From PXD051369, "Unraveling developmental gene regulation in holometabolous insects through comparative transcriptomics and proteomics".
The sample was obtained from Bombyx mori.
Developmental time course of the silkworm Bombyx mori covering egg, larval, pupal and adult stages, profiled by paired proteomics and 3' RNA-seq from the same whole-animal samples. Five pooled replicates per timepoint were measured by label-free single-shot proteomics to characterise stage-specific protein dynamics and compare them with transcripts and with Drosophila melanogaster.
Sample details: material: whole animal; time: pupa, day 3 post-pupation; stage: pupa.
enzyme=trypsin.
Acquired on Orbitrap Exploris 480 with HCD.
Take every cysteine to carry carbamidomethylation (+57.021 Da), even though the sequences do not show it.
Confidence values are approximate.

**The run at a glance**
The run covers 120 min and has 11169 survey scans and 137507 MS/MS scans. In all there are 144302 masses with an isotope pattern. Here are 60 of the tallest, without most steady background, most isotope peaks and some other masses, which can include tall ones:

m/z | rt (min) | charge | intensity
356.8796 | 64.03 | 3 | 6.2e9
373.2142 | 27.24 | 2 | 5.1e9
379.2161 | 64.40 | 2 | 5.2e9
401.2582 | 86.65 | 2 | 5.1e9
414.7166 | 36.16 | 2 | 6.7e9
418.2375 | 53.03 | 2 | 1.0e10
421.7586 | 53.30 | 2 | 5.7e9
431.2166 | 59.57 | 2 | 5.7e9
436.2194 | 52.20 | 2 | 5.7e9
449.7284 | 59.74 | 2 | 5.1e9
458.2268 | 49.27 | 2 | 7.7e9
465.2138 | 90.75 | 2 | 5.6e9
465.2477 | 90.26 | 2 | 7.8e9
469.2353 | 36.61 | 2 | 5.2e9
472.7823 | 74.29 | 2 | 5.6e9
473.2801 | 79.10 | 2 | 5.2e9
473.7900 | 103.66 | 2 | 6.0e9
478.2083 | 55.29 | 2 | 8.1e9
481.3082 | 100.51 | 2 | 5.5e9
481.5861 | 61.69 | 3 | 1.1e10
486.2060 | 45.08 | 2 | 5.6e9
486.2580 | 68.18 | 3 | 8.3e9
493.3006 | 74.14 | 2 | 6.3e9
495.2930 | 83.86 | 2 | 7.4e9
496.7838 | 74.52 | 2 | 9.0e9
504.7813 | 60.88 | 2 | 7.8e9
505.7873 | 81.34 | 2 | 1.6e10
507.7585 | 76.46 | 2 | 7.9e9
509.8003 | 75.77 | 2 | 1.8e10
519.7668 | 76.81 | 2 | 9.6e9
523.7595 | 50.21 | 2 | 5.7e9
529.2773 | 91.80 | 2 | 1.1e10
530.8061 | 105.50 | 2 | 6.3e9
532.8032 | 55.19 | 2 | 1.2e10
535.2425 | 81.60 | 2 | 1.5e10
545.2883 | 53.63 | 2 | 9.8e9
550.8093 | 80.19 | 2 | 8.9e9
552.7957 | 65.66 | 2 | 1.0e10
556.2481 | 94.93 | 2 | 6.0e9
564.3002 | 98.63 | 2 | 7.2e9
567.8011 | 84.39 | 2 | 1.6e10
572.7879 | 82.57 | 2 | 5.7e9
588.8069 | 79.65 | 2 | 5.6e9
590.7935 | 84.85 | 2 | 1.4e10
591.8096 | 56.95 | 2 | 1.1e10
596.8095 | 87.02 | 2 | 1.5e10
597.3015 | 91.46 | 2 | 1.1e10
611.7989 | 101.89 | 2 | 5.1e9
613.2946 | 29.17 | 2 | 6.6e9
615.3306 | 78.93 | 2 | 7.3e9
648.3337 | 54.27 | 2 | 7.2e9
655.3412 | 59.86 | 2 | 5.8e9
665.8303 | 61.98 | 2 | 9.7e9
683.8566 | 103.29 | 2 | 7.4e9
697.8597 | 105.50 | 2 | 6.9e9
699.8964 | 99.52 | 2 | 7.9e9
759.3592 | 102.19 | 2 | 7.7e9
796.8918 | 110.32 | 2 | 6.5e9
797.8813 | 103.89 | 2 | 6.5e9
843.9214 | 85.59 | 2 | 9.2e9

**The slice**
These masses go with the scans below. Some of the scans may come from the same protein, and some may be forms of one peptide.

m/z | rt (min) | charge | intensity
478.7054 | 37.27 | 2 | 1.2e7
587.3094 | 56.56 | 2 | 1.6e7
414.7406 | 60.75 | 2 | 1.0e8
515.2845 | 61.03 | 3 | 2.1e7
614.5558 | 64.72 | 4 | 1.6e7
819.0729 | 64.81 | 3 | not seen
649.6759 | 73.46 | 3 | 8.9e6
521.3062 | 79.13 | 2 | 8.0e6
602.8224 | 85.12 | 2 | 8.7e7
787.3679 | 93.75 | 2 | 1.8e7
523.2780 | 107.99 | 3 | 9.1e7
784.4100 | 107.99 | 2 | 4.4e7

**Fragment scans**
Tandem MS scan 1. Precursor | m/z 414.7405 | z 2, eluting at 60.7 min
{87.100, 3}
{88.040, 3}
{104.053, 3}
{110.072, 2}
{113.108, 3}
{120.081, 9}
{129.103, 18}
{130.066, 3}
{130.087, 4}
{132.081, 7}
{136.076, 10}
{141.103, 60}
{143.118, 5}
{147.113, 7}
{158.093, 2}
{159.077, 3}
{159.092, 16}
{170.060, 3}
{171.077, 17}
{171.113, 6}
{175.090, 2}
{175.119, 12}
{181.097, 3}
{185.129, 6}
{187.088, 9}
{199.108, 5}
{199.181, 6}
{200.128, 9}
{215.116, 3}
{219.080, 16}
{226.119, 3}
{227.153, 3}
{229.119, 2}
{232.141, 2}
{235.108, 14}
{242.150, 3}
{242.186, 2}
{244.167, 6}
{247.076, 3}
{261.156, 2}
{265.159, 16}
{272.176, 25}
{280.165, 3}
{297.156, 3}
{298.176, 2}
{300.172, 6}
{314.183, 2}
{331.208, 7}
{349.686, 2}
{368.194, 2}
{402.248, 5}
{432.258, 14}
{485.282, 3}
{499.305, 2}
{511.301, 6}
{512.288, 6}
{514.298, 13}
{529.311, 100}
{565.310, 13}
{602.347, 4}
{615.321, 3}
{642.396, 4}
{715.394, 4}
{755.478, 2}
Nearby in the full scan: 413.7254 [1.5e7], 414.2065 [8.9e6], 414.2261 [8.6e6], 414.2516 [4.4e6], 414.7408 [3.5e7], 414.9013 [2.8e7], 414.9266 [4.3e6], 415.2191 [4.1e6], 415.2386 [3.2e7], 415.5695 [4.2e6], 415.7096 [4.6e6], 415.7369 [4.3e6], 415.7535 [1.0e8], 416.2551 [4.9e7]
Peptide call: IWPTVGR
Conf.: 0.99
Annotated peaks: 158.093 (y1-NH3+), 159.092 (immonium W), 171.113 (int. PT-CO), 175.119 (y1+), 181.097 (int. PT-H2O), 199.108 (int. PT), 215.116 (y2-NH3+), 232.141 (y2+), 265.159 (y5++), 272.176 (a2+), 280.165 (int. PTV-H2O), 298.176 (int. PTV), 300.172 (b2+), 314.183 (y3-NH3+), 331.208 (y3+), 349.686 (y6-NH3++), 432.258 (y4+), 511.301 (y5-H2O+), 512.288 (y5-NH3+), 529.311 (y5+), 715.394 (y6+)

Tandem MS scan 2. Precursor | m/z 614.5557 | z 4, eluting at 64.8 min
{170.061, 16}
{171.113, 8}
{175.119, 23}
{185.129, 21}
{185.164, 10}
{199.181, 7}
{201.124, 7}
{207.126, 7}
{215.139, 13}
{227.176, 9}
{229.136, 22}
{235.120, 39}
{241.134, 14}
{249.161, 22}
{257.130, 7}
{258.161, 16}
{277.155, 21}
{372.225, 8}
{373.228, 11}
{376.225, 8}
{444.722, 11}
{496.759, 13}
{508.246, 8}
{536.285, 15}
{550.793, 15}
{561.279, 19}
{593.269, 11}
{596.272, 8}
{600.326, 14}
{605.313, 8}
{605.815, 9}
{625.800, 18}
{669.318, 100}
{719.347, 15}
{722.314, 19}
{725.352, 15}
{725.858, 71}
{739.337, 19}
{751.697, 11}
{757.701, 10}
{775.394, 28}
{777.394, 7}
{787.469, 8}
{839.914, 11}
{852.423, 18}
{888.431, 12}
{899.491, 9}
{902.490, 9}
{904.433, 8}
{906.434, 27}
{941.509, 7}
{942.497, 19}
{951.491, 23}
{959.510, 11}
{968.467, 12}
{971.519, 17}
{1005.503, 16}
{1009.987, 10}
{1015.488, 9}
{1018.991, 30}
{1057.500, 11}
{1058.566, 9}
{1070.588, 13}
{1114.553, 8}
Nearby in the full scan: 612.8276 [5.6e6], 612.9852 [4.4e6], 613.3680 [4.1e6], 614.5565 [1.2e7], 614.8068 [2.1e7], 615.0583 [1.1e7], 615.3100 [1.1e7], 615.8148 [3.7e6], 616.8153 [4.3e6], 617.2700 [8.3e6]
Peptide call: LAPHTQEEVISEEWNRPYTR
Conf.: 0.99
Annotated peaks: 175.119 (y1+), 185.129 (b2+), 201.124 (int. IS), 207.126 (int. PH-CO), 235.120 (int. PH), 496.759 (y7++), 536.285 (y4+), 550.793 (b10-H2O++), 561.279 (y8++), 593.269 (int. PHTQE), 625.800 (y9++), 669.318 (y10++), 722.314 (int. PHTQEE), 725.352 (y17+++), 725.858 (y11++), 757.701 (y18+++), 775.394 (y12++), 777.394 (b7+), 839.914 (y13++), 888.431 (b8-H2O+), 904.433 (y14++), 906.434 (b8+), 968.467 (y15++), 1005.503 (b9+), 1009.987 (y16-H2O++), 1018.991 (y16++)

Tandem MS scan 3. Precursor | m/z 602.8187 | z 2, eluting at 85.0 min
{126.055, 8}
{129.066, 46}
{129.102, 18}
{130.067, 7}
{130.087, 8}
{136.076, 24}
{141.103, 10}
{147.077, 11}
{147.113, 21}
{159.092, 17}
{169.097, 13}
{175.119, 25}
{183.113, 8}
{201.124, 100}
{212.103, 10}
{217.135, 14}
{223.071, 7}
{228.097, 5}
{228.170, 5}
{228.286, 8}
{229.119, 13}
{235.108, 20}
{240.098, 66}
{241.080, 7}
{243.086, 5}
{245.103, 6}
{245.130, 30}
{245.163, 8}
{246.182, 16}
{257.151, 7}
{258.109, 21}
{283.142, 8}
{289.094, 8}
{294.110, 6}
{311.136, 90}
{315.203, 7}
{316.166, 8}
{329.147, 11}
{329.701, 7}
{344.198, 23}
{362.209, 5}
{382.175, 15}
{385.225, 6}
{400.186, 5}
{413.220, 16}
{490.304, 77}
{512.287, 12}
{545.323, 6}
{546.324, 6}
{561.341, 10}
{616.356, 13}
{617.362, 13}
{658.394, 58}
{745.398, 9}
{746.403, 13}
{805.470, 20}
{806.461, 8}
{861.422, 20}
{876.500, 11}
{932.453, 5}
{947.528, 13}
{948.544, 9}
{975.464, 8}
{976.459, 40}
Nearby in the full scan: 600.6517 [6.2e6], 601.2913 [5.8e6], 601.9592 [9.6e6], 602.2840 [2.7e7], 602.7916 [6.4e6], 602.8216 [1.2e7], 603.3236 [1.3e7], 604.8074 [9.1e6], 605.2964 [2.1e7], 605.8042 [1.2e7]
Peptide call: EQAAFPAPFVK
Conf.: 0.90
Annotated peaks: 129.102 (y1-H2O+), 130.087 (y1-NH3+), 141.103 (int. PA-CO), 147.113 (y1+), 169.097 (int. PA), 217.135 (int. FP-CO), 228.170 (y2-H2O+), 240.098 (b2-H2O+), 241.080 (b2-NH3+), 245.130 (int. FP), 246.182 (y2+), 258.109 (b2+), 311.136 (b3-H2O+), 316.166 (int. AFP), 329.147 (b3+), 329.701 (y6++), 344.198 (int. PFV), 382.175 (b4-H2O+), 400.186 (b4+), 413.220 (int. FPAP), 490.304 (y4+), 512.287 (int. PAPFV), 561.341 (y5+), 658.394 (y6+), 805.470 (y7+), 876.500 (y8+)

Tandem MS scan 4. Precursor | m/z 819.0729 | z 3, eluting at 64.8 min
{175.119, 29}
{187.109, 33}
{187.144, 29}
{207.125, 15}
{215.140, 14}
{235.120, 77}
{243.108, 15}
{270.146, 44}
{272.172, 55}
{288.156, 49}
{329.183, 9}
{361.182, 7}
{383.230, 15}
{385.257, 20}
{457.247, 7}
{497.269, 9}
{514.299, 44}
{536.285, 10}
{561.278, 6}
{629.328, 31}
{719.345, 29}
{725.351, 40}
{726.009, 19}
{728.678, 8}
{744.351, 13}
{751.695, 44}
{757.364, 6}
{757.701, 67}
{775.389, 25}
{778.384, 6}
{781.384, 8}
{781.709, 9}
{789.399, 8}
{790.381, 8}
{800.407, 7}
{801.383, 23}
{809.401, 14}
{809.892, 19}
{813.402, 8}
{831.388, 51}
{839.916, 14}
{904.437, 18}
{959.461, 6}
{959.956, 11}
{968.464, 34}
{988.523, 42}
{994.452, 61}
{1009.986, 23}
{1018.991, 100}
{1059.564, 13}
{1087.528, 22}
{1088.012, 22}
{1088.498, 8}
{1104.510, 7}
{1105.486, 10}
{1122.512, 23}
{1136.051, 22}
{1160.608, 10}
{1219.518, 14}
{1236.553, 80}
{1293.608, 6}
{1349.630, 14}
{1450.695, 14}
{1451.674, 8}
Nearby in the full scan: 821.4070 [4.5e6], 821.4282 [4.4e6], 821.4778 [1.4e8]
Same neutral mass as scan 2, at another charge and at about the same time. The peaks in common include scan 2's y8++, y12++, y13++, y14++, y15++, y16++, y17+++ and y18+++.
Peptide call: LAPHTQEEVISEEWNRPYTR
Conf.: 0.99
Annotated peaks: 175.119 (y1+), 536.285 (y4+), 561.278 (y8++), 725.351 (y17+++), 757.701 (y18+++), 775.389 (y12++), 781.384 (y19+++), 789.399 (y6-NH3+), 813.402 (parent-NH3+++), 839.916 (y13++), 904.437 (y14++), 959.461 (y15-H2O++), 959.956 (y15-NH3++), 968.464 (y15++), 1009.986 (y16-H2O++), 1018.991 (y16++), 1087.528 (y17++), 1104.510 (y8-NH3+), 1136.051 (y18++), 1450.695 (y11+)
Likely interfering peptide: EADYTAPIYTPQNR (2+), giving 778.384 (y6+), 988.523 (y8+), 1059.564 (y9+), 1160.608 (y10+)

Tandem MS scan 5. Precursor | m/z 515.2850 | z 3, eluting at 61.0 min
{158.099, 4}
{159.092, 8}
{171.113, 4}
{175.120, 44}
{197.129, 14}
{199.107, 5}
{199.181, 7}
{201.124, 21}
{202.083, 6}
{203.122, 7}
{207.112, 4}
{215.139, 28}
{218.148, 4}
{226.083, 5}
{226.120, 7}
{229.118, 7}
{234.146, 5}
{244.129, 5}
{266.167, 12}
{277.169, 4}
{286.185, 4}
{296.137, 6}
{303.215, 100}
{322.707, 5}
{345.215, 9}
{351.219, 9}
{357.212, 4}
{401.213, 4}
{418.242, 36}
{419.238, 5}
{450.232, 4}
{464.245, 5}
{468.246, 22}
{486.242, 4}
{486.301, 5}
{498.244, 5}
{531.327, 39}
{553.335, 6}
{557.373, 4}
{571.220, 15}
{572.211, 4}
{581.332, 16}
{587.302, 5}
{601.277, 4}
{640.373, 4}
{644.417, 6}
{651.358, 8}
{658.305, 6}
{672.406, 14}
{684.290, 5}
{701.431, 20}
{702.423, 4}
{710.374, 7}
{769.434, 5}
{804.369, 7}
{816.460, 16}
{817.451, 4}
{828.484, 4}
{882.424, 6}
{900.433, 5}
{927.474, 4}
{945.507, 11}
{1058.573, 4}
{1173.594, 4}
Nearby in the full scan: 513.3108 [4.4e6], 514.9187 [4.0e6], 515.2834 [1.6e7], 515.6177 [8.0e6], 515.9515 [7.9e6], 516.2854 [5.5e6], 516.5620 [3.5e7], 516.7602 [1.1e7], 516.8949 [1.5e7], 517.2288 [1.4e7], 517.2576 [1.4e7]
Peptide call: EIKDIEDGLIDKR
Conf.: 0.99
Annotated peaks: 171.113 (int. GL), 175.120 (y1+), 201.124 (int. DI-CO), 215.139 (a2+), 229.118 (int. DI), 244.129 (int. KD), 266.167 (y4++), 286.185 (y2-NH3+), 303.215 (y2+), 322.707 (y5++), 351.219 (y6++), 357.212 (int. IKD), 401.213 (y3-NH3+), 418.242 (y3+), 464.245 (y8-H2O++), 468.246 (b4-H2O+), 531.327 (y4+), 581.332 (b5-H2O+), 644.417 (y5+), 651.358 (y11++), 701.431 (y6+), 710.374 (b6-H2O+), 816.460 (y7+), 882.424 (b8-H2O+), 900.433 (b8+), 945.507 (y8+)

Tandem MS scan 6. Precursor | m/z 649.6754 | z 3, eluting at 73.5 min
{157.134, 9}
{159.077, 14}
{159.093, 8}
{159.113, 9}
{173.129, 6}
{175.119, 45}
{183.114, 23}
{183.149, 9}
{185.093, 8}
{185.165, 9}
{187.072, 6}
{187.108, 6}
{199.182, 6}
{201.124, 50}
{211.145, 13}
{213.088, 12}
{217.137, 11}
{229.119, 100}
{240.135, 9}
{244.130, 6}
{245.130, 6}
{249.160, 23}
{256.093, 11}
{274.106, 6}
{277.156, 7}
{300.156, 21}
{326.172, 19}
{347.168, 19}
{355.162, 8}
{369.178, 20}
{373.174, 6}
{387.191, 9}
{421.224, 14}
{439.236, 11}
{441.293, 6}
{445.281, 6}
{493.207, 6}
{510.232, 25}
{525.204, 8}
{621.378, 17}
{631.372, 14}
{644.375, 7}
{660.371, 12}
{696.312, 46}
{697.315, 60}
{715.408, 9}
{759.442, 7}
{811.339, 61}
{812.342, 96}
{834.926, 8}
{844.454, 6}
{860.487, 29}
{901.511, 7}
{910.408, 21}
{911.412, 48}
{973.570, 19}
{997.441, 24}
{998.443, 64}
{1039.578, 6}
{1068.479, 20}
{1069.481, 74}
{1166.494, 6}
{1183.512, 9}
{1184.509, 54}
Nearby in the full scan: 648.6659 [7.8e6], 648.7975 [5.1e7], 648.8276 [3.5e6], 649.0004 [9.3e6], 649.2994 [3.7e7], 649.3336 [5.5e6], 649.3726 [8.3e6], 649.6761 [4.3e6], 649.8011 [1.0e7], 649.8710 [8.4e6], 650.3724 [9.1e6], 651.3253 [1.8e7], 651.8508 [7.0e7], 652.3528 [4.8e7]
Peptide call: SGVVEKQDFELAAQNIAK
Conf.: 0.40
Lower-ranked matches: none of these (0.60)
Annotated peaks: 201.124 (y2-NH3+), 244.130 (b3+), 445.281 (y4+), 644.375 (y6+), 715.408 (y7+)
Likely interfering peptide: LDASVDWYGDR (2+), giving 175.119 (y1+), 229.119 (b2+), 300.156 (b3+), 347.168 (y3+), 510.232 (y4+), 696.312 (y5+), 811.339 (y6+), 910.408 (y7+), 997.441 (y8+), 1068.479 (y9+)

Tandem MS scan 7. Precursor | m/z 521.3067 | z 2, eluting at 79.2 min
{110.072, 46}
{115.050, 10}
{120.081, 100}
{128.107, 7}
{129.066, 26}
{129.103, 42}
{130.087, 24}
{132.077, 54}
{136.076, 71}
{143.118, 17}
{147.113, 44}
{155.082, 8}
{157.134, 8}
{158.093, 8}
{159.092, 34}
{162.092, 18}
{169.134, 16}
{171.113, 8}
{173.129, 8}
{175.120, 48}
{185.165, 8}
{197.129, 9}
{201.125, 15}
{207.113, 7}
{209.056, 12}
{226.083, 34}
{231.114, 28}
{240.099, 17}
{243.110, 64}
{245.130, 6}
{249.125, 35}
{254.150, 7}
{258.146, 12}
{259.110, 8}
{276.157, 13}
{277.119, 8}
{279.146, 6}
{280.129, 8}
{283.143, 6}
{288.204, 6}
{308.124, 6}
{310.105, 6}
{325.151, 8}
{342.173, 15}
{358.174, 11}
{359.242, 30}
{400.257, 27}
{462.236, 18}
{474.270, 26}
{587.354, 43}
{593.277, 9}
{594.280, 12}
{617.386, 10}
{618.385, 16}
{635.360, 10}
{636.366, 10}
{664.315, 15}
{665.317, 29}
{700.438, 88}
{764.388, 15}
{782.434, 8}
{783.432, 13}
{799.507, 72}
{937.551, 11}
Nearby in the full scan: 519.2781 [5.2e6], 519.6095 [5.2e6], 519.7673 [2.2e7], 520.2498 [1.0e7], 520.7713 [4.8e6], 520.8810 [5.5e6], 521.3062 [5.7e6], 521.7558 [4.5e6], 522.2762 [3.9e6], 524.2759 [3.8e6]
Peptide call: NQVLLDLAR
Conf.: 0.99
Annotated peaks: 158.093 (y1-NH3+), 175.120 (y1+), 226.083 (b2-NH3+), 243.110 (b2+), 325.151 (b3-NH3+), 359.242 (y3+), 400.257 (y7++), 474.270 (y4+), 587.354 (y5+), 700.438 (y6+), 799.507 (y7+)

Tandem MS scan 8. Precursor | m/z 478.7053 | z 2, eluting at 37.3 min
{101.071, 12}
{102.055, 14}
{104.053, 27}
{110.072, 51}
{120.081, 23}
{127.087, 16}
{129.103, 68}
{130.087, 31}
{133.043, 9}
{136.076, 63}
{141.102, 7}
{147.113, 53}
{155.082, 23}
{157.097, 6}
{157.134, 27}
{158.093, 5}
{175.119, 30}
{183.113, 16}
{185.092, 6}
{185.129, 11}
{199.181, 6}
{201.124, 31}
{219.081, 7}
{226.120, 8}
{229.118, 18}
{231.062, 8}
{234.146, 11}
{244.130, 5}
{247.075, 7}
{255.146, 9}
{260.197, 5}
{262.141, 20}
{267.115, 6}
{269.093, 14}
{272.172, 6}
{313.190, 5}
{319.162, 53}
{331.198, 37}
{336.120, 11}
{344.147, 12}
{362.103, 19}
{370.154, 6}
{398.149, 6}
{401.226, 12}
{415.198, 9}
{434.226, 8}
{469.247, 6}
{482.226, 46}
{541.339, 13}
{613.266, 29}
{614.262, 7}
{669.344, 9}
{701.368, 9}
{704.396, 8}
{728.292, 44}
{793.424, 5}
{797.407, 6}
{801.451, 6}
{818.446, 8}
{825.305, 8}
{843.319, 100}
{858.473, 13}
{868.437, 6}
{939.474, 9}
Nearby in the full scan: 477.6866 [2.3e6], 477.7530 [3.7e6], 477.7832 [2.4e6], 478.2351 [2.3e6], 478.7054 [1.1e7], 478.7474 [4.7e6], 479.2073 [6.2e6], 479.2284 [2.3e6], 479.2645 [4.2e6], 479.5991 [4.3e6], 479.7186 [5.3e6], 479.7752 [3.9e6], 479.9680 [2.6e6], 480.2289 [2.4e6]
Peptide call: IDDMYGDK
Conf.: 0.99
Annotated peaks: 104.053 (immonium M), 129.103 (y1-H2O+), 130.087 (y1-NH3+), 136.076 (immonium Y), 147.113 (y1+), 201.124 (a2+), 219.081 (int. DM-CO), 229.118 (b2+), 231.062 (int. DD), 244.130 (y2-H2O+), 247.075 (int. DM), 262.141 (y2+), 319.162 (y3+), 336.120 (int. YGD), 344.147 (b3+), 362.103 (int. DDM), 482.226 (y4+), 613.266 (y5+), 728.292 (y6+), 825.305 (y7-H2O+), 843.319 (y7+)
Likely interfering peptide: ALLAQAAQHQTQR (3+), giving 175.119 (y1+), 185.129 (b2+), 669.344 (y5+), 797.407 (y6+), 868.437 (y7+), 939.474 (y8+)

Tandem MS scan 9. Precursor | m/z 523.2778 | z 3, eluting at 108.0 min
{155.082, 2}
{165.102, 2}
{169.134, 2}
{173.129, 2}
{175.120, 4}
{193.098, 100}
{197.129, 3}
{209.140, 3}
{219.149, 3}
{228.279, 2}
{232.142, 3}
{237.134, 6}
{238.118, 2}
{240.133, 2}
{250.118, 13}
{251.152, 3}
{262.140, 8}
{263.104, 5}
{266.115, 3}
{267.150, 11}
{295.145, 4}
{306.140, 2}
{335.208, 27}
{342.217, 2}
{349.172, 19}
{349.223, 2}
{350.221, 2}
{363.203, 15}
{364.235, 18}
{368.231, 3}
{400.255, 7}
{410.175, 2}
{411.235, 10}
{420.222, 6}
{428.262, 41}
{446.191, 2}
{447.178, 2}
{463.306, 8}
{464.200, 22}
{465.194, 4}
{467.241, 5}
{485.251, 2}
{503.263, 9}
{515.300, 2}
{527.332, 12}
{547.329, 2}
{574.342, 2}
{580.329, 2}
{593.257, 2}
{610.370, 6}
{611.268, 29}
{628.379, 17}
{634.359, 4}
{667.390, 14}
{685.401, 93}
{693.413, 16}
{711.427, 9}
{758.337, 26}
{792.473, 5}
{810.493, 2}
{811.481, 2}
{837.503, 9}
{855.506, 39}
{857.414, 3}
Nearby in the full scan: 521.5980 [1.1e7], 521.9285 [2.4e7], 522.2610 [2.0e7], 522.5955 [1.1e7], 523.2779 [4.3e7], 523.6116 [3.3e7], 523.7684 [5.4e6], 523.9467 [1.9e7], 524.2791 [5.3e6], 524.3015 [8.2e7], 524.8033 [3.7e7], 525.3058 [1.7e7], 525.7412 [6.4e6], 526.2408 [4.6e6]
Peptide call: LLHVFTVFFDSDK
Conf.: 0.99
Annotated peaks: 262.140 (y2+), 306.140 (y5++), 349.172 (y3+), 350.221 (int. LHV), 364.235 (b3+), 410.175 (int. FFD), 446.191 (y4-H2O+), 447.178 (y4-NH3+), 463.306 (b4+), 464.200 (y4+), 485.251 (int. HVFT), 593.257 (y5-H2O+), 610.370 (b5+), 611.268 (y5+), 693.413 (b6-H2O+), 711.427 (b6+), 758.337 (y6+), 792.473 (b7-H2O+), 810.493 (b7+), 857.414 (y7+)

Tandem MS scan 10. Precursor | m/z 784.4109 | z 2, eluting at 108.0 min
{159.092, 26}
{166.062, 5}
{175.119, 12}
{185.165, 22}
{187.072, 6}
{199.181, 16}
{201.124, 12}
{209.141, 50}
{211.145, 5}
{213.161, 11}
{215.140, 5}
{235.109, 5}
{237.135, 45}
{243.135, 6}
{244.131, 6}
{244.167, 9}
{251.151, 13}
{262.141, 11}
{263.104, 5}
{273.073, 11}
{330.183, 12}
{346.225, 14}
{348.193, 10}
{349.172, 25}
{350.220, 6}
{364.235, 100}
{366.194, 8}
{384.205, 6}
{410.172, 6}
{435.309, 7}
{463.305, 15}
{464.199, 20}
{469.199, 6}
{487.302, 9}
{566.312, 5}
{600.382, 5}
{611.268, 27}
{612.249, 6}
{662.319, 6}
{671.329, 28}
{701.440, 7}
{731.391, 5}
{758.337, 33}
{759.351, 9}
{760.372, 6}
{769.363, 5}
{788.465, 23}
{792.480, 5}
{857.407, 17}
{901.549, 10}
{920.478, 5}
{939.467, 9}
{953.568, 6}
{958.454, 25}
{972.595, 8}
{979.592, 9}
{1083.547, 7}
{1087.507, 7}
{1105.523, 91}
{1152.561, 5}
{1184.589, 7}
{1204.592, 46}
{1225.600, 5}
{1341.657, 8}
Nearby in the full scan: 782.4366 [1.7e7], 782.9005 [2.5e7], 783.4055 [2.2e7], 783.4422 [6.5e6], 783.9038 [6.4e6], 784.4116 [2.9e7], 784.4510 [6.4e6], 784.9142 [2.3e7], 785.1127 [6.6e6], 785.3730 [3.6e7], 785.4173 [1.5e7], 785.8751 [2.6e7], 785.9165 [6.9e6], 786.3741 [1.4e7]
The same neutral mass as scan 9, at another charge and at about the same time. The peaks in common include that scan's b3+, b4+, y2+, y3+, y4+, y5+, y6+ and y7+.
Peptide call: LLHVFTVFFDSDK
Conf.: 0.99
Annotated peaks: 199.181 (a2+), 201.124 (int. TV), 209.141 (int. HV-CO), 235.109 (int. FD-CO), 237.135 (int. HV), 244.131 (y2-H2O+), 251.151 (int. LH), 262.141 (y2+), 263.104 (int. FD), 330.183 (int. VFT-H2O), 346.225 (b3-H2O+), 348.193 (int. VFT), 349.172 (y3+), 350.220 (int. LHV), 364.235 (b3+), 384.205 (int. HVF), 410.172 (int. FFD), 435.309 (a4+), 463.305 (b4+), 464.199 (y4+), 611.268 (y5+), 662.319 (y11-H2O++), 671.329 (y11++), 758.337 (y6+), 792.480 (b7-H2O+), 857.407 (y7+), 958.454 (y8+), 1087.507 (y9-H2O+), 1105.523 (y9+), 1204.592 (y10+), 1341.657 (y11+)
Likely interfering peptide: KPLIIVAEDVDGEALSTLVVNR (3+), giving 175.119 (y1+), 487.302 (y4+), 600.382 (y5+), 788.465 (y7+), 901.549 (y8+)

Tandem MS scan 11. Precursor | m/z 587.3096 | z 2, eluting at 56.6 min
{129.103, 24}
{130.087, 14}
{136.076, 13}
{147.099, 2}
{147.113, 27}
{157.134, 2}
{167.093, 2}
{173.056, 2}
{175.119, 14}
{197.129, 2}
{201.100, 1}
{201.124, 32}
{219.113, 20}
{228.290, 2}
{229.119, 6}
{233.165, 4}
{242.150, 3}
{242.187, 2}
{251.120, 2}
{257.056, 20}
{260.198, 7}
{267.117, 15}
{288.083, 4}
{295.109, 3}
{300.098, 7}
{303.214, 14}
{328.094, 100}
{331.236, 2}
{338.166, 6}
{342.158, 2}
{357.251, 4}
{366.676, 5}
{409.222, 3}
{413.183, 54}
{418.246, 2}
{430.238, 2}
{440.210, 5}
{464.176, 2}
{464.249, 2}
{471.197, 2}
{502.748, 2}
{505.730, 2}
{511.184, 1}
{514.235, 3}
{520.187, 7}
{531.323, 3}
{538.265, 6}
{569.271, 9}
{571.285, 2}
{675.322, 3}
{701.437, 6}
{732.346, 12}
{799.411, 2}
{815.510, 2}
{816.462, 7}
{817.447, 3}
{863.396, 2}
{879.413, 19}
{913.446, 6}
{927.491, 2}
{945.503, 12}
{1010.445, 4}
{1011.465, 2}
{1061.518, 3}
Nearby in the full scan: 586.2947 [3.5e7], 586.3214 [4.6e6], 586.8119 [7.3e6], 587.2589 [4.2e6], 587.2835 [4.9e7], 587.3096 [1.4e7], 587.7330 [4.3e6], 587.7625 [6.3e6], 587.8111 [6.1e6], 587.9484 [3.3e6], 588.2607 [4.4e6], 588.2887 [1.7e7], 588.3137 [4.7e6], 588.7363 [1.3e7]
Compared with scan 5, the neutral mass is about 370.23 Da lighter. Recurring here: that scan's y1+, y2+, y3+, y4+, y6+, y7+ and y8+.
Peptide call: DIEDGLIDKR
Conf.: 0.99
Annotated peaks: 175.119 (y1+), 201.124 (a2+), 229.119 (b2+), 303.214 (y2+), 418.246 (y3+), 464.249 (y8-H2O++), 531.323 (y4+), 701.437 (y6+), 816.462 (y7+), 927.491 (y8-H2O+), 945.503 (y8+)

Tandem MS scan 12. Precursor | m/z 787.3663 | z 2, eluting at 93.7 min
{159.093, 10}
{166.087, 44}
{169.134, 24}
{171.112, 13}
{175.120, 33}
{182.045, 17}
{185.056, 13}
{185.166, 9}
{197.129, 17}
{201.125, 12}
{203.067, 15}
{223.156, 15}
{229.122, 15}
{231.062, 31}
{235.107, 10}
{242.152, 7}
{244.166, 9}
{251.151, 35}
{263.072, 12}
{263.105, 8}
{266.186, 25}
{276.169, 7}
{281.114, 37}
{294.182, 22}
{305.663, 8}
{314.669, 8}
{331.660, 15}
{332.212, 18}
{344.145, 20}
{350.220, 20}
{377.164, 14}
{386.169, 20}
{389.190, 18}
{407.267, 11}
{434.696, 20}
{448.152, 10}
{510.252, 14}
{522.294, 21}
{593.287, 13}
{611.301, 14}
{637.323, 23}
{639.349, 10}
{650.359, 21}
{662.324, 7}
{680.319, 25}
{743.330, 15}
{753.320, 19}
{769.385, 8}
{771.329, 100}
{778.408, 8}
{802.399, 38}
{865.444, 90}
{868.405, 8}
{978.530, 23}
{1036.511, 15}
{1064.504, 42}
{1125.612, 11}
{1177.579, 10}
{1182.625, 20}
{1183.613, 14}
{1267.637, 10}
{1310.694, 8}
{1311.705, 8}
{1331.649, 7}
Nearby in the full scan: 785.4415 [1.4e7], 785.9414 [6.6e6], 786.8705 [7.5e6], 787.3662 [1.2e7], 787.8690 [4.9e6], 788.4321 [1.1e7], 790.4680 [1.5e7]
Peptide call: HLVCTCPPVIDDF with an M+1 precursor
Conf.: 0.99
Annotated peaks: 166.087 (y1+), 223.156 (a2+), 251.151 (b2+), 263.105 (y2-H2O+), 281.114 (y2+), 294.182 (int. PPV), 332.212 (b3-H2O+), 344.145 (int. IDD), 350.220 (b3+), 377.164 (b6-H2O++), 386.169 (b6++), 407.267 (int. PPVI), 434.696 (b7++), 510.252 (b4+), 522.294 (int. PPVID), 593.287 (b5-H2O+), 611.301 (b5+), 637.323 (int. PPVIDD), 743.330 (a6+), 753.320 (b6-H2O+), 771.329 (b6+), 802.399 (y7+), 1036.511 (a9+), 1064.504 (b9+), 1177.579 (b10+)

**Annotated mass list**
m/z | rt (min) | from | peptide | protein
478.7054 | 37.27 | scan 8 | IDDMYGDK | Glycine cleavage system P protein (A0A8R2DPA1)
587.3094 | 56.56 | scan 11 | DIEDGLIDKR | Glycine cleavage system P protein (A0A8R2DPA1)
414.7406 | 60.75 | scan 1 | IWPTVGR | Glycine cleavage system P protein (A0A8R2DPA1)
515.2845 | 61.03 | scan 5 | EIKDIEDGLIDKR | Glycine cleavage system P protein (A0A8R2DPA1)
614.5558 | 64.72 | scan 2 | LAPHTQEEVISEEWNRPYTR | Glycine cleavage system P protein (A0A8R2DPA1)
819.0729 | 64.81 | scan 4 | LAPHTQEEVISEEWNRPYTR | Glycine cleavage system P protein (A0A8R2DPA1)
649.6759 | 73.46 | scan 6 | SGVVEKQDFELAAQNIAK (only a guess) | JHDK, if the peptide is right
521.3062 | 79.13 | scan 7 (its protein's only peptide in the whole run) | NQVLLDLAR | Phosphodiesterase (A0A8R2GAW4) (rests on one peptide)
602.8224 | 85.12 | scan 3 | EQAAFPAPFVK | Glycine cleavage system P protein (A0A8R2DPA1)
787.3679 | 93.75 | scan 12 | HLVCTCPPVIDDF with an M+1 precursor | Glycine cleavage system P protein (A0A8R2DPA1)
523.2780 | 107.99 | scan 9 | LLHVFTVFFDSDK | JHDK
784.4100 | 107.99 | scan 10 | LLHVFTVFFDSDK | JHDK

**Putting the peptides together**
- Scans 1, 2, 3, 4, 5, 8, 11 and 12: 7 peptides of Glycine cleavage system P protein (A0A8R2DPA1). These scans cover residues 921-933, 939-969 and 974-1001 of its 1001 residues.